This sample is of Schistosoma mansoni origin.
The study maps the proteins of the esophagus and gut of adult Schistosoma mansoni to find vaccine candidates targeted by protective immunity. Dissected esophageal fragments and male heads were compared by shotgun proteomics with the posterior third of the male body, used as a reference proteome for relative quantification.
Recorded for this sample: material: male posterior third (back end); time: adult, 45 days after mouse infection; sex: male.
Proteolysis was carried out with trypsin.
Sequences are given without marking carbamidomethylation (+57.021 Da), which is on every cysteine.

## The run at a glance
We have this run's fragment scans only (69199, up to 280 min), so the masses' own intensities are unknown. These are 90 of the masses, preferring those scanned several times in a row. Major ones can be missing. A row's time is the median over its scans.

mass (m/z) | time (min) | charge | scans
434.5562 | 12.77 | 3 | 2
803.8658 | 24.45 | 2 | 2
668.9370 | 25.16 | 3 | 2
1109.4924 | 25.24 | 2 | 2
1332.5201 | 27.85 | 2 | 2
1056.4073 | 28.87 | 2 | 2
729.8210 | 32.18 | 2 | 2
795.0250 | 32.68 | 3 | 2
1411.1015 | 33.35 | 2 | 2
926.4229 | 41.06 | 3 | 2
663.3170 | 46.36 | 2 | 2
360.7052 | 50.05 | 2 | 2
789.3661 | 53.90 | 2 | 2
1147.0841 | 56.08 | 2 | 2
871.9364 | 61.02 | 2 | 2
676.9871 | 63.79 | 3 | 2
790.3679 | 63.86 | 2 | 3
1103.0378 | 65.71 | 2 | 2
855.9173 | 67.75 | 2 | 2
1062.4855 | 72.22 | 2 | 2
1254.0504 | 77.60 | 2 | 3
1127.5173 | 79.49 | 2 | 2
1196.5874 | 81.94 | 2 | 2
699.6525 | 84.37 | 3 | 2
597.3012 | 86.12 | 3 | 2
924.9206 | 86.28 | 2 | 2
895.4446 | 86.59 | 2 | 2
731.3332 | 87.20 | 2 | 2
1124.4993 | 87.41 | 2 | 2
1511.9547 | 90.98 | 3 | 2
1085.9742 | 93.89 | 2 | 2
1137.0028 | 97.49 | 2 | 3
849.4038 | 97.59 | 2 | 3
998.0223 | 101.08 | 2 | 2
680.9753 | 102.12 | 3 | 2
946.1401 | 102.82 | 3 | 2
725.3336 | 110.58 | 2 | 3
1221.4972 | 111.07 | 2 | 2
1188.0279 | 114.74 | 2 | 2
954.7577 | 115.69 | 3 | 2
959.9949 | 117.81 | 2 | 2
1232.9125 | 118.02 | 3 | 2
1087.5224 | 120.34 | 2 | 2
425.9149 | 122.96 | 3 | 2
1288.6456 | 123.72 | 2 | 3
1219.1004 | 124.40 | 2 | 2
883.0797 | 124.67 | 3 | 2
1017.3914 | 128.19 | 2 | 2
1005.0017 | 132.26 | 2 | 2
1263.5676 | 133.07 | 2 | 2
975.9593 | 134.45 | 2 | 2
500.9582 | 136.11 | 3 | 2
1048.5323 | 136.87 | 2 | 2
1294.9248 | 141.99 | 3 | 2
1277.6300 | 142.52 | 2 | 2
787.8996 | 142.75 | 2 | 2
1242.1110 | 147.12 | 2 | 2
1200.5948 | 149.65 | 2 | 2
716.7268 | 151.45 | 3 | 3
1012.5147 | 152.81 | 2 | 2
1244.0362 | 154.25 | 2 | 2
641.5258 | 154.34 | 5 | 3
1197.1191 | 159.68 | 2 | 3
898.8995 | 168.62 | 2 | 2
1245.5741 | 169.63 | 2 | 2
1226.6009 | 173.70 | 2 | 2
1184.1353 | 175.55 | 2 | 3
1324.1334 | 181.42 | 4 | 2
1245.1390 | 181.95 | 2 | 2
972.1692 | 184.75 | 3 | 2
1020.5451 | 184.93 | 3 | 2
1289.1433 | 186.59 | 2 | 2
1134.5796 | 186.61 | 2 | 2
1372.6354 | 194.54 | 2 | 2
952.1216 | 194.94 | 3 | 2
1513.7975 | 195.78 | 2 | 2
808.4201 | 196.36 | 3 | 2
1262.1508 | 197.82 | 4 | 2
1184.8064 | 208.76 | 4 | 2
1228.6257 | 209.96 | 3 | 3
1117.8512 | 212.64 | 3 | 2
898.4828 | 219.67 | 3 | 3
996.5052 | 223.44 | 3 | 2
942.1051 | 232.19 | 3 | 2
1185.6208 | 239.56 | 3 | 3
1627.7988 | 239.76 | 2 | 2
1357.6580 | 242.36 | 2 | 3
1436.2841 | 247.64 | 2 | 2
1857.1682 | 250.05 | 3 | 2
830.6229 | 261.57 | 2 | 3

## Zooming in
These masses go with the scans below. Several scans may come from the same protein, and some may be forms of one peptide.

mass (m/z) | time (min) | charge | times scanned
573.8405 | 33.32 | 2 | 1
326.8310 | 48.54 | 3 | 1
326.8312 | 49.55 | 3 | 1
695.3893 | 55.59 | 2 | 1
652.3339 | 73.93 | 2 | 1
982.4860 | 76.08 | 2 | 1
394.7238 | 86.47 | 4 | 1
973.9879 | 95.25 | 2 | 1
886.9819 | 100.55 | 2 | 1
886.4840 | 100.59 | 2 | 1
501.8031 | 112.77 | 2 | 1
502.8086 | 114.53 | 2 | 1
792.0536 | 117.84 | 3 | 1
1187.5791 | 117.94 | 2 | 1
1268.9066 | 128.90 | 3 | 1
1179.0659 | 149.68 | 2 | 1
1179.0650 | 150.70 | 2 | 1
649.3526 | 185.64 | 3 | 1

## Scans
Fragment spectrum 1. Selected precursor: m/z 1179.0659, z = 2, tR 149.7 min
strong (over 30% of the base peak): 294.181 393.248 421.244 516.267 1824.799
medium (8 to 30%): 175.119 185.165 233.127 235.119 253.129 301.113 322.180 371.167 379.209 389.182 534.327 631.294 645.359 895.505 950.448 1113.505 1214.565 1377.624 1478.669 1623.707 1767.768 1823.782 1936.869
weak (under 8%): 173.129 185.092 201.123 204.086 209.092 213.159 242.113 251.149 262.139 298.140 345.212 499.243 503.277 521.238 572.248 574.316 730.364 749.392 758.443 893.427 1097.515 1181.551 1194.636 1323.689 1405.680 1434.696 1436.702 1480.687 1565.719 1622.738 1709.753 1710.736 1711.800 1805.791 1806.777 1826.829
Interpretation: (-17.03)-QPIVIGGSGSTYTYGYVDHGFR
Match confidence: 0.99
Fragment annotation: 175.119 y1 | 379.209 y3 | 516.267 y4 | 631.294 y5 | 730.364 y6 | 893.427 y7 | 950.448 y8 | 1113.505 y9 | 1214.565 y10 | 1377.624 y11 | 1478.669 y12 | 1622.738 y14 | 1709.753 y15 | 1823.782 y17 | 1936.869 y18 | 209.092 b2 | 322.180 b3 | 421.244 b4 | 534.327 b5 | 499.243 y4-NH3 | 1805.791 y17-H2O | 1806.777 y17-NH3 | 294.181 a3 | 393.248 a4 | 185.165 int. IV-CO | 213.159 int. IV | 1824.799 y17 iso1
Probably co-isolated: NADMSEEMQEDAIHIAAGAIDK (2+, m/z 1180.02): 262.139 y2 | 301.113 b3 | 574.316 y6 | 645.359 y7 | 758.443 y8 | 895.505 y9 | 1323.689 y13

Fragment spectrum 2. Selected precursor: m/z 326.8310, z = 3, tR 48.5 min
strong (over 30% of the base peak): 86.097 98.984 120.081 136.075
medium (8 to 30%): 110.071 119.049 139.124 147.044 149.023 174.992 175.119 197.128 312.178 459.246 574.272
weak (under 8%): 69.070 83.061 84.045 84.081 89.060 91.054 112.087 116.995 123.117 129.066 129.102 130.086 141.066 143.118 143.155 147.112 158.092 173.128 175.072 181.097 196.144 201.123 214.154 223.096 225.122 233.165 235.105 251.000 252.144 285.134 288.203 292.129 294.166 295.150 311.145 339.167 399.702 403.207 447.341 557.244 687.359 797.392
Interpretation: YQLDFHR
Match confidence: 0.99
Fragment annotation: 175.119 y1 | 312.178 y2 | 459.246 y3 | 574.272 y4 | 687.359 y5 | 292.129 b2 | 158.092 y1-NH3 | 294.166 y2-H2O | 295.150 y2-NH3 | 557.244 y4-NH3 | 399.702 y6-NH3^2+ | 285.134 int. FH | 84.045 imm Q-NH3 | 86.097 imm L/I | 110.071 imm H | 112.087 imm R-NH3 | 120.081 imm F | 136.075 imm Y

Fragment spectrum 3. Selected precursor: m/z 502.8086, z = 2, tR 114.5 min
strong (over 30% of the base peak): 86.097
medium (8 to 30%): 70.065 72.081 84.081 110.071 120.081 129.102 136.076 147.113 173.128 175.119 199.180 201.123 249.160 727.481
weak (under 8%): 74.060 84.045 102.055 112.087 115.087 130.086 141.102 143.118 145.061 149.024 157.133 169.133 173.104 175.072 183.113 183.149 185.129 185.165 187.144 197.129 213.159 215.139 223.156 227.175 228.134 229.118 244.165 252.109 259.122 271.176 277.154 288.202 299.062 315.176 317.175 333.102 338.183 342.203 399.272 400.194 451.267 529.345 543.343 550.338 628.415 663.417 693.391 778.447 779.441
Interpretation: IIDIVYLR
Match confidence: 0.99
Fragment annotation: 175.119 y1 | 288.202 y2 | 451.267 y3 | 550.338 y4 | 663.417 y5 | 778.447 y6 | 227.175 b2 | 342.203 b3 | 271.176 y2-NH3 | 199.180 a2 | 185.165 int. IV-CO | 201.123 int. ID-CO | 213.159 int. IV | 229.118 int. ID | 249.160 int. YL-CO | 277.154 int. YL | 72.081 imm V | 86.097 imm L/I | 112.087 imm R-NH3 | 136.076 imm Y

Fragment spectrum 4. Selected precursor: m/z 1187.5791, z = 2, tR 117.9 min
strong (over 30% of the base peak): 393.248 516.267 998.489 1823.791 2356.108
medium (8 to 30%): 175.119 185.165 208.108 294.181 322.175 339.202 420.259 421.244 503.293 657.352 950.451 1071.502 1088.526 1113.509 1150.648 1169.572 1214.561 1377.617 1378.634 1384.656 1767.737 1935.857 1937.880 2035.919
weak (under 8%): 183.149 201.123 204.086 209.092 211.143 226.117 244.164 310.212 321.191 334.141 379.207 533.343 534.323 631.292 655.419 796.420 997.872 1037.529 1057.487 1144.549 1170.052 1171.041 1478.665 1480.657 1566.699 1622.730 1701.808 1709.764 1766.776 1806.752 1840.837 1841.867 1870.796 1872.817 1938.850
Compared with scan 1, the neutral mass is about 17.03 Da heavier. Recurring here: that scan's y8, y9, y10, y11, y12, y14, y15 and y17. Moved by the same mass: that scan's b2 to 226.117, b3 to 339.202.
Interpretation: QPIVIGGSGSTYTYGYVDHGFR
Match confidence: 0.99
Fragment annotation: 175.119 y1 | 379.207 y3 | 516.267 y4 | 631.292 y5 | 950.451 y8 | 1113.509 y9 | 1214.561 y10 | 1377.617 y11 | 1478.665 y12 | 1622.730 y14 | 1709.764 y15 | 1766.776 y16 | 1823.791 y17 | 2035.919 y19 | 226.117 b2 | 339.202 b3 | 998.489 b19^2+ | 1806.752 y17-NH3 | 208.108 b2-H2O | 209.092 b2-NH3 | 321.191 b3-H2O | 322.175 b3-NH3 | 420.259 b4-H2O | 421.244 b4-NH3 | 533.343 b5-H2O | 534.323 b5-NH3 | 1841.867 b18-NH3 | 183.149 int. PI-CO | 211.143 int. PI | 310.212 int. PIV

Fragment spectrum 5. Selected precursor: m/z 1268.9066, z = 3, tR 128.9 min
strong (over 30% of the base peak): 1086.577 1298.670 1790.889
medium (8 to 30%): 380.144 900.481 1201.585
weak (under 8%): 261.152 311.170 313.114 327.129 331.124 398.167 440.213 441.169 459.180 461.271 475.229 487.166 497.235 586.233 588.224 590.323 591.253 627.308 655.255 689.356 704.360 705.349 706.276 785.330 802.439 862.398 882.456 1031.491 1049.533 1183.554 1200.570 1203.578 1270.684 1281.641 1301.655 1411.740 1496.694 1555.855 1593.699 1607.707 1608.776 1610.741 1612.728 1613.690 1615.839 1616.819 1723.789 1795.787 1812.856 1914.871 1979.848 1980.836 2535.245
Interpretation: none found

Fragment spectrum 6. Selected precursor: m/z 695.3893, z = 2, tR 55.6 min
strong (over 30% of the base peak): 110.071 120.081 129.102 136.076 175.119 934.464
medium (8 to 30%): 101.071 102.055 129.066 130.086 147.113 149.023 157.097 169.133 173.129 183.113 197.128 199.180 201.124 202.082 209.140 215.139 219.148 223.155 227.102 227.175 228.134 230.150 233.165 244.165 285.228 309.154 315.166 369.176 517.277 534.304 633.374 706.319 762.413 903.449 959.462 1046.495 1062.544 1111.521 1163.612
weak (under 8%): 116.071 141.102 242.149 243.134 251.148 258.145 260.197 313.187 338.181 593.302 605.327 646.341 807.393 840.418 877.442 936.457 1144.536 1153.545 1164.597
Interpretation: ILTKGDEVPVYR
Match confidence: 0.99
Fragment annotation: 175.119 y1 | 338.181 y2 | 534.304 y4 | 633.374 y5 | 762.413 y6 | 877.442 y7 | 934.464 y8 | 1062.544 y9 | 1163.612 y10 | 227.175 b2 | 517.277 y4-NH3 | 199.180 a2 | 102.055 imm E | 136.076 imm Y

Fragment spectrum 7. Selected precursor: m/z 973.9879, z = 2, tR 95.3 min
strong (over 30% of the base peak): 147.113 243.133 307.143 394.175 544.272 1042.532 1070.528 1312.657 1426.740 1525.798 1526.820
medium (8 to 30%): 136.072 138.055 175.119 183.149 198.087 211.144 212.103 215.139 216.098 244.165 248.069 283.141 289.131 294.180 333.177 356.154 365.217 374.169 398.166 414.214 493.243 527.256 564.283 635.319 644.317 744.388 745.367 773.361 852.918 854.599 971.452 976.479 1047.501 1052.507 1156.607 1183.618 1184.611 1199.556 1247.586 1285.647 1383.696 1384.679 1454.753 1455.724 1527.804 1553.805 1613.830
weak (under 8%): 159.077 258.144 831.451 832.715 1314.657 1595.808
Interpretation: LEMNREPTVLEAAVSCK
Match confidence: 0.99
Fragment annotation: 147.113 y1 | 307.143 y2 | 394.175 y3 | 493.243 y4 | 564.283 y5 | 635.319 y6 | 852.918 y15^2+ | 243.133 b2 | 374.169 b3 | 644.317 b5 | 773.361 b6 | 971.452 b8 | 1070.528 b9 | 1183.618 b10 | 1312.657 b11 | 1383.696 b12 | 1553.805 b14 | 289.131 y2-H2O | 1156.607 y11-H2O | 1285.647 y12-H2O | 1052.507 b9-H2O | 527.256 b9-NH3^2+ | 215.139 a2 | 745.367 a6 | 1042.532 a9 | 1525.798 a14 | 248.069 int. SC | 258.144 int. AVS

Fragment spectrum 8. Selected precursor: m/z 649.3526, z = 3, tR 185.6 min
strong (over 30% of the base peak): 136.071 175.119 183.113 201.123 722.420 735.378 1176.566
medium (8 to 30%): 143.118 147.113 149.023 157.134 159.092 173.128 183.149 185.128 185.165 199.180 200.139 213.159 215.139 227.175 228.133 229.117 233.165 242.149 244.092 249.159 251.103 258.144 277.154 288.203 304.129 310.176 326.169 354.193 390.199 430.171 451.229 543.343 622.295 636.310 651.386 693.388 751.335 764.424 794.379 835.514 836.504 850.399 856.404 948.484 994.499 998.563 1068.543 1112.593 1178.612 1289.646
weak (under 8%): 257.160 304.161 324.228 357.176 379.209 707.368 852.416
Interpretation: IQHENIVNYLASYLLR
Match confidence: 0.99
Fragment annotation: 175.119 y1 | 288.203 y2 | 651.386 y5 | 722.420 y6 | 835.514 y7 | 998.563 y8 | 1112.593 y9 | 242.149 b2 | 379.209 b3 | 622.295 b5 | 735.378 b6 | 948.484 b8 | 357.176 int. ENI

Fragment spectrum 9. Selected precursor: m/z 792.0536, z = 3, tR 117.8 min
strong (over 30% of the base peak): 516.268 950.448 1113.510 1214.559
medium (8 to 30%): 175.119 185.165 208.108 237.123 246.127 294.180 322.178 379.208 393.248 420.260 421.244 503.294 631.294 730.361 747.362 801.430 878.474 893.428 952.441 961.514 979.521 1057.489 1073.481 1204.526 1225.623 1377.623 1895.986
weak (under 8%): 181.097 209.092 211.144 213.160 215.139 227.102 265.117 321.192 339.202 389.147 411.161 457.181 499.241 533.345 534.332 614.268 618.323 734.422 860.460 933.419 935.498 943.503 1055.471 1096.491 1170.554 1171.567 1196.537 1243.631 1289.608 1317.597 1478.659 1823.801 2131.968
Same neutral mass as scan 4, at another charge and at about the same time. The peaks in common include that scan's y4, y5, y8, y9, y10, y11, y12 and y17.
Interpretation: QPIVIGGSGSTYTYGYVDHGFR
Match confidence: 0.99
Fragment annotation: 175.119 y1 | 379.208 y3 | 516.268 y4 | 631.294 y5 | 730.361 y6 | 893.428 y7 | 950.448 y8 | 1113.510 y9 | 1214.559 y10 | 1377.623 y11 | 1478.659 y12 | 1823.801 y17 | 339.202 b3 | 499.241 y4-NH3 | 614.268 y5-NH3 | 933.419 y8-NH3 | 1096.491 y9-NH3 | 1196.537 y10-H2O | 208.108 b2-H2O | 209.092 b2-NH3 | 321.192 b3-H2O | 322.178 b3-NH3 | 420.260 b4-H2O | 421.244 b4-NH3 | 533.345 b5-H2O | 534.332 b5-NH3 | 734.422 b8-H2O | 878.474 b10-H2O | 979.521 b11-H2O | 1243.631 b13-H2O | 185.165 int. IV-CO | 211.144 int. PI | 213.160 int. IV | 237.123 int. TY-CO | 265.117 int. TY | 457.181 int. DHGF
Probably co-isolated: ELTQSDRNEMIYFEDSGIAR (3+, m/z 792.04): 503.294 y5 | 618.323 y6 | 747.362 y7 | 1057.489 y9 | 1073.481 b9 | 1204.526 b10 | 2131.968 y18

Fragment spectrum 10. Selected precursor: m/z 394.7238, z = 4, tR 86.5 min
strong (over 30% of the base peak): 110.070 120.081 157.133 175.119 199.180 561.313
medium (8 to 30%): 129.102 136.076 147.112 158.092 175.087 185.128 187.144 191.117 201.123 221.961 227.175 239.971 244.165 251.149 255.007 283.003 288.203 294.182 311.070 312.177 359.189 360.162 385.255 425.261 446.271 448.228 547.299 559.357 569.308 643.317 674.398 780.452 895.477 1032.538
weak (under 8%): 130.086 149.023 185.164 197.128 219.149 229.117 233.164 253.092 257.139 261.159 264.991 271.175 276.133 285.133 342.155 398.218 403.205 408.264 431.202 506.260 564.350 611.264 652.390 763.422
Interpretation: ALVFLHDQNIIHR
Match confidence: 0.99
Fragment annotation: 175.119 y1 | 312.177 y2 | 425.261 y3 | 652.390 y5 | 780.452 y6 | 895.477 y7 | 1032.538 y8 | 185.128 b2 | 158.092 y1-NH3 | 261.159 y4-NH3^2+ | 763.422 y6-NH3 | 157.133 a2 | 398.218 int. FLH | 110.070 imm H | 120.081 imm F

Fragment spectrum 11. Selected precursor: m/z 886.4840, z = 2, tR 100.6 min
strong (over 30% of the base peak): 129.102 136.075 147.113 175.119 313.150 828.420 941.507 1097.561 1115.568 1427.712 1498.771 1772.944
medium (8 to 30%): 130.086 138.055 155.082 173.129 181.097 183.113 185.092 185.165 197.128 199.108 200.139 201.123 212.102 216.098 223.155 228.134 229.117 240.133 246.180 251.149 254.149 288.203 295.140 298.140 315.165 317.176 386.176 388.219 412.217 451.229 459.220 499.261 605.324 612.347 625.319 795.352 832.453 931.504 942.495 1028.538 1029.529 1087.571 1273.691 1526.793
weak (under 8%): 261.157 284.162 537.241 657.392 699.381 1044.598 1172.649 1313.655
Interpretation: RNDIISEISSPTNVVK
Match confidence: 0.99
Fragment annotation: 147.113 y1 | 246.180 y2 | 657.392 y6 | 1273.691 y12 | 386.176 b3 | 499.261 b4 | 612.347 b5 | 699.381 b6 | 828.420 b7 | 941.507 b8 | 1028.538 b9 | 1115.568 b10 | 1313.655 b12 | 1427.712 b13 | 1526.793 b14 | 129.102 y1-H2O | 130.086 y1-NH3 | 1097.561 b10-H2O | 1087.571 a10 | 295.140 int. PTN-H2O | 313.150 int. PTN | 315.165 int. TNV | 412.217 int. PTNV

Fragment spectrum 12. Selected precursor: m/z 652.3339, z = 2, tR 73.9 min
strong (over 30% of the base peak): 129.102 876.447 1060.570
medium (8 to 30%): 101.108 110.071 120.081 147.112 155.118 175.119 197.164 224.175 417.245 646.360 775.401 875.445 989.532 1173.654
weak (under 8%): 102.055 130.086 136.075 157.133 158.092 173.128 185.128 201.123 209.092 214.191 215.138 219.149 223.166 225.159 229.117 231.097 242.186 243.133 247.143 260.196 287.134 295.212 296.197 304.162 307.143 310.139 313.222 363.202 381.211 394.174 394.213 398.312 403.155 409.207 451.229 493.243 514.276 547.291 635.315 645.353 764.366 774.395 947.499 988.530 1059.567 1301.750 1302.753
Compared with scan 7, the neutral mass is about 643.31 Da lighter. Shared peaks include that scan's y1, y2, y3, y4 and y6.
Interpretation: EPTVLEAAVSCK
Match confidence: 0.90
Fragment annotation: 147.112 y1 | 307.143 y2 | 394.174 y3 | 493.243 y4 | 635.315 y6 | 129.102 y1-H2O | 130.086 y1-NH3 | 209.092 b2-H2O | 310.139 b3-H2O | 409.207 b4-H2O | 102.055 a1 | 101.108 imm K
Probably co-isolated: KLAITEVELER (2+, m/z 650.88): 175.119 y1 | 242.186 b2 | 304.162 y2 | 313.222 b3 | 417.245 y3 | 645.353 y5 | 774.395 y6 | 875.445 y7 | 988.530 y8 | 1059.567 y9

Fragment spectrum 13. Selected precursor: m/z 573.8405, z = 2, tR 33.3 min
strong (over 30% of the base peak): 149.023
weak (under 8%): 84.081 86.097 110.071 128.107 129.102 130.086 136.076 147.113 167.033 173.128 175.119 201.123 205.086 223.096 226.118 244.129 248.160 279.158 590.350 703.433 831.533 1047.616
Interpretation: VTDKLTQLTK
Match confidence: 0.90
Fragment annotation: 147.113 y1 | 248.160 y2 | 590.350 y5 | 703.433 y6 | 831.533 y7 | 201.123 b2 | 129.102 y1-H2O | 130.086 y1-NH3 | 173.128 a2 | 84.081 imm K-NH3 | 86.097 imm L/I

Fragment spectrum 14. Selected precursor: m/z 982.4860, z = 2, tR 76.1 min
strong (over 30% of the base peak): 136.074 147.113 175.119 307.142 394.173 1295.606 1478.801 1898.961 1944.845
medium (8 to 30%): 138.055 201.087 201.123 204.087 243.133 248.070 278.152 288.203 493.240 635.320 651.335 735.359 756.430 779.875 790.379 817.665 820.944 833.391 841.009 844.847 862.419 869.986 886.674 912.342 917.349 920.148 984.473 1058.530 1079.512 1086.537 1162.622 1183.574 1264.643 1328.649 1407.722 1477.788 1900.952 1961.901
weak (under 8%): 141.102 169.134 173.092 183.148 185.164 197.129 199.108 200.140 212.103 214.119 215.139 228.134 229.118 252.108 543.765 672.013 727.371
Interpretation: LEM(+15.99)NREPTVLEAAVSCK at M+1
Match confidence: 0.80
Competing matches: LEMNREP(+15.99)TVLEAAVSCK at M+1 (confidence 0.10)
Fragment annotation, taking the likeliest candidate: 147.113 y1 | 307.142 y2 | 394.173 y3 | 493.240 y4 | 635.320 y6 | 243.133 b2 | 543.765 b9^2+ | 1328.649 b11 | 1264.643 b11-CH4SO | 215.139 a2

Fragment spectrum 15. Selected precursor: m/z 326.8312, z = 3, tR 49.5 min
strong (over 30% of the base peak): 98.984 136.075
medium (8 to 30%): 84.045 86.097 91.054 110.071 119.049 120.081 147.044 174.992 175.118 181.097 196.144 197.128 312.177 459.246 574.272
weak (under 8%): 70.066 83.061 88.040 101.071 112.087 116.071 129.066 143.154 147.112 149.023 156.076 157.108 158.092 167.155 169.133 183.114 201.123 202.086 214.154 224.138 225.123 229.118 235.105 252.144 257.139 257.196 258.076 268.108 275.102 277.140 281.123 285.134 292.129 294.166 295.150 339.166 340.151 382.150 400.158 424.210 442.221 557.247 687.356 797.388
The same precursor as scan 2. The peaks in common include that scan's b2, y1, y2, y3, y4 and y5.
Interpretation: YQLDFHR
Match confidence: 0.99
Fragment annotation: 175.118 y1 | 312.177 y2 | 459.246 y3 | 574.272 y4 | 687.356 y5 | 292.129 b2 | 157.108 y1-H2O | 158.092 y1-NH3 | 294.166 y2-H2O | 295.150 y2-NH3 | 442.221 y3-NH3 | 557.247 y4-NH3 | 275.102 b2-NH3 | 201.123 int. LD-CO | 229.118 int. LD | 257.139 int. FH-CO | 285.134 int. FH | 400.158 int. DFH | 84.045 imm Q-NH3 | 86.097 imm L/I | 88.040 imm D | 101.071 imm Q | 110.071 imm H | 112.087 imm R-NH3 | 120.081 imm F | 136.075 imm Y

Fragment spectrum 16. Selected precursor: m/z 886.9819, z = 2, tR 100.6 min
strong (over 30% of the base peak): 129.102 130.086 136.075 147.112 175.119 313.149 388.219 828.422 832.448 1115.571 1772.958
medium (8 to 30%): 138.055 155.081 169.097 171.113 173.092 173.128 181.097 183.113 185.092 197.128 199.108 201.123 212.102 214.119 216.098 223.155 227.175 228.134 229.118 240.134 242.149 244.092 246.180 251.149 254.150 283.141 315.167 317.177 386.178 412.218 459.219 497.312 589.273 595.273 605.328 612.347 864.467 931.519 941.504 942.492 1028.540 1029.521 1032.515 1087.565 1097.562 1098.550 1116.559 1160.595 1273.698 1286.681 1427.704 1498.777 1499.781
Interpretation: RNDIISEISSPTNVVK at M+1
Match confidence: 0.99
Fragment annotation: 147.112 y1 | 246.180 y2 | 1273.698 y12 | 386.178 b3 | 612.347 b5 | 828.422 b7 | 941.504 b8 | 1028.540 b9 | 1115.571 b10 | 1427.704 b13 | 129.102 y1-H2O | 130.086 y1-NH3 | 1097.562 b10-H2O | 1098.550 b10-NH3 | 313.149 int. PTN | 315.167 int. TNV | 412.218 int. PTNV

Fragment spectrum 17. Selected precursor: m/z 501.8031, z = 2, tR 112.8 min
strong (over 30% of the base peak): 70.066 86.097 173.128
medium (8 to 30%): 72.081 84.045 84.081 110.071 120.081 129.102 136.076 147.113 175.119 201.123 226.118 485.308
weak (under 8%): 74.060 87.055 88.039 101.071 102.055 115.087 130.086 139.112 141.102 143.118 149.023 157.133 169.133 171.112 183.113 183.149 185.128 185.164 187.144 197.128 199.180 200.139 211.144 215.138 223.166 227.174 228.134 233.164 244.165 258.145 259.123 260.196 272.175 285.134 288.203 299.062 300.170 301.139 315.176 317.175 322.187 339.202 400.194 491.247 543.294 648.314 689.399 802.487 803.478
Interpretation: SILGFPQIK
Match confidence: 0.99
Fragment annotation: 147.113 y1 | 260.196 y2 | 485.308 y4 | 689.399 y6 | 802.487 y7 | 201.123 b2 | 129.102 y1-H2O | 130.086 y1-NH3 | 183.113 b2-H2O | 173.128 a2 | 143.118 int. LG-CO | 171.112 int. LG | 199.180 int. IL-CO | 226.118 int. PQ | 227.174 int. IL | 339.202 int. PQI | 70.066 imm P | 84.045 imm Q-NH3 | 84.081 imm K-NH3 | 86.097 imm L/I | 101.071 imm Q | 120.081 imm F

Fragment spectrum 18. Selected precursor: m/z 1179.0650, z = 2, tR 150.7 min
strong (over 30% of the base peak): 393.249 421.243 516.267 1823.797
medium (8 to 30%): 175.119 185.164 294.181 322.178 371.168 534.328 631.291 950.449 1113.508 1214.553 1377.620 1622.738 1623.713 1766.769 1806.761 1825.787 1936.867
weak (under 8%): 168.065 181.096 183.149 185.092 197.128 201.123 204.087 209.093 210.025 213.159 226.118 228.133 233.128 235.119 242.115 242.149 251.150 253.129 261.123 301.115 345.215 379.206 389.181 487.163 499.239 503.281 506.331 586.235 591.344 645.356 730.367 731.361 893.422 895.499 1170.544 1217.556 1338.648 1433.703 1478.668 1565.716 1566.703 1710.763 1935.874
The same precursor as scan 1. Recurring here: scan 1's y8, y9, y10, y11, y12, y14, y17 and y18.
Interpretation: (-17.03)-QPIVIGGSGSTYTYGYVDHGFR
Match confidence: 0.99
Fragment annotation: 175.119 y1 | 379.206 y3 | 516.267 y4 | 631.291 y5 | 730.367 y6 | 893.422 y7 | 950.449 y8 | 1113.508 y9 | 1214.553 y10 | 1377.620 y11 | 1478.668 y12 | 1565.716 y13 | 1622.738 y14 | 1766.769 y16 | 1823.797 y17 | 1936.867 y18 | 209.093 b2 | 322.178 b3 | 421.243 b4 | 534.328 b5 | 591.344 b6 | 499.239 y4-NH3 | 1806.761 y17-NH3 | 181.096 a2 | 294.181 a3 | 393.249 a4 | 506.331 a5 | 1170.544 parent-NH3^2+ | 185.164 int. IV-CO | 213.159 int. IV | 228.133 int. IGG

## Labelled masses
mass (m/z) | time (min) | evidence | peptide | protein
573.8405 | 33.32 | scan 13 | VTDKLTQLTK | proteasome endopeptidase complex (G4V926)
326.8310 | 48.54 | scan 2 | YQLDFHR | proteasome endopeptidase complex (G4V926)
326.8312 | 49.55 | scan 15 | YQLDFHR | proteasome endopeptidase complex (G4V926)
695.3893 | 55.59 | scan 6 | ILTKGDEVPVYR | proteasome endopeptidase complex (G4V926)
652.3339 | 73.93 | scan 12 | EPTVLEAAVSCK | proteasome endopeptidase complex (G4V926)
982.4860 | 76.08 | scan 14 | LEM(+15.99)NREPTVLEAAVSCK at M+1 (site uncertain) | proteasome endopeptidase complex (G4V926)
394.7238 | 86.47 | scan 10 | ALVFLHDQNIIHR | non-specific serine/threonine protein kinase (G4VIN1)
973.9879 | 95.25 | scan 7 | LEMNREPTVLEAAVSCK | proteasome endopeptidase complex (G4V926)
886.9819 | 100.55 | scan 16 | RNDIISEISSPTNVVK at M+1 | non-specific serine/threonine protein kinase (G4VIN1)
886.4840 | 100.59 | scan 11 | RNDIISEISSPTNVVK | non-specific serine/threonine protein kinase (G4VIN1)
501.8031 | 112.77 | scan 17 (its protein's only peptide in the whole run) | SILGFPQIK | Phosphatidylinositol-glycan biosynthesis class S protein (A0A3Q0KUD6) (rests on one peptide)
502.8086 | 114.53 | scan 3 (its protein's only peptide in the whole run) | IIDIVYLR | Trafficking protein particle complex subunit 5 (A0A5K4F416) (rests on one peptide)
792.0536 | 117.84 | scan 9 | QPIVIGGSGSTYTYGYVDHGFR | proteasome endopeptidase complex (G4V926)
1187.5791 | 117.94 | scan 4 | QPIVIGGSGSTYTYGYVDHGFR | proteasome endopeptidase complex (G4V926)
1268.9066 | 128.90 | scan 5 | not assigned | -
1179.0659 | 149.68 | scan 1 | (-17.03)-QPIVIGGSGSTYTYGYVDHGFR | proteasome endopeptidase complex (G4V926)
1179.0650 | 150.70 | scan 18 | (-17.03)-QPIVIGGSGSTYTYGYVDHGFR | proteasome endopeptidase complex (G4V926)
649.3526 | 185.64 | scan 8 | IQHENIVNYLASYLLR | non-specific serine/threonine protein kinase (G4VIN1)

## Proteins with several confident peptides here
- Scans 1, 2, 4, 6, 7, 9, 12, 13, 14, 15 and 18: 6 peptides of proteasome endopeptidase complex (G4V926). These scans cover residues 55-64, 86-109, 148-169 and 212-223 of its 225 residues.
- Scans 8, 10, 11 and 16: 3 peptides of non-specific serine/threonine protein kinase (G4VIN1). These scans cover residues 11-26, 242-257 and 298-310 of its 467 residues.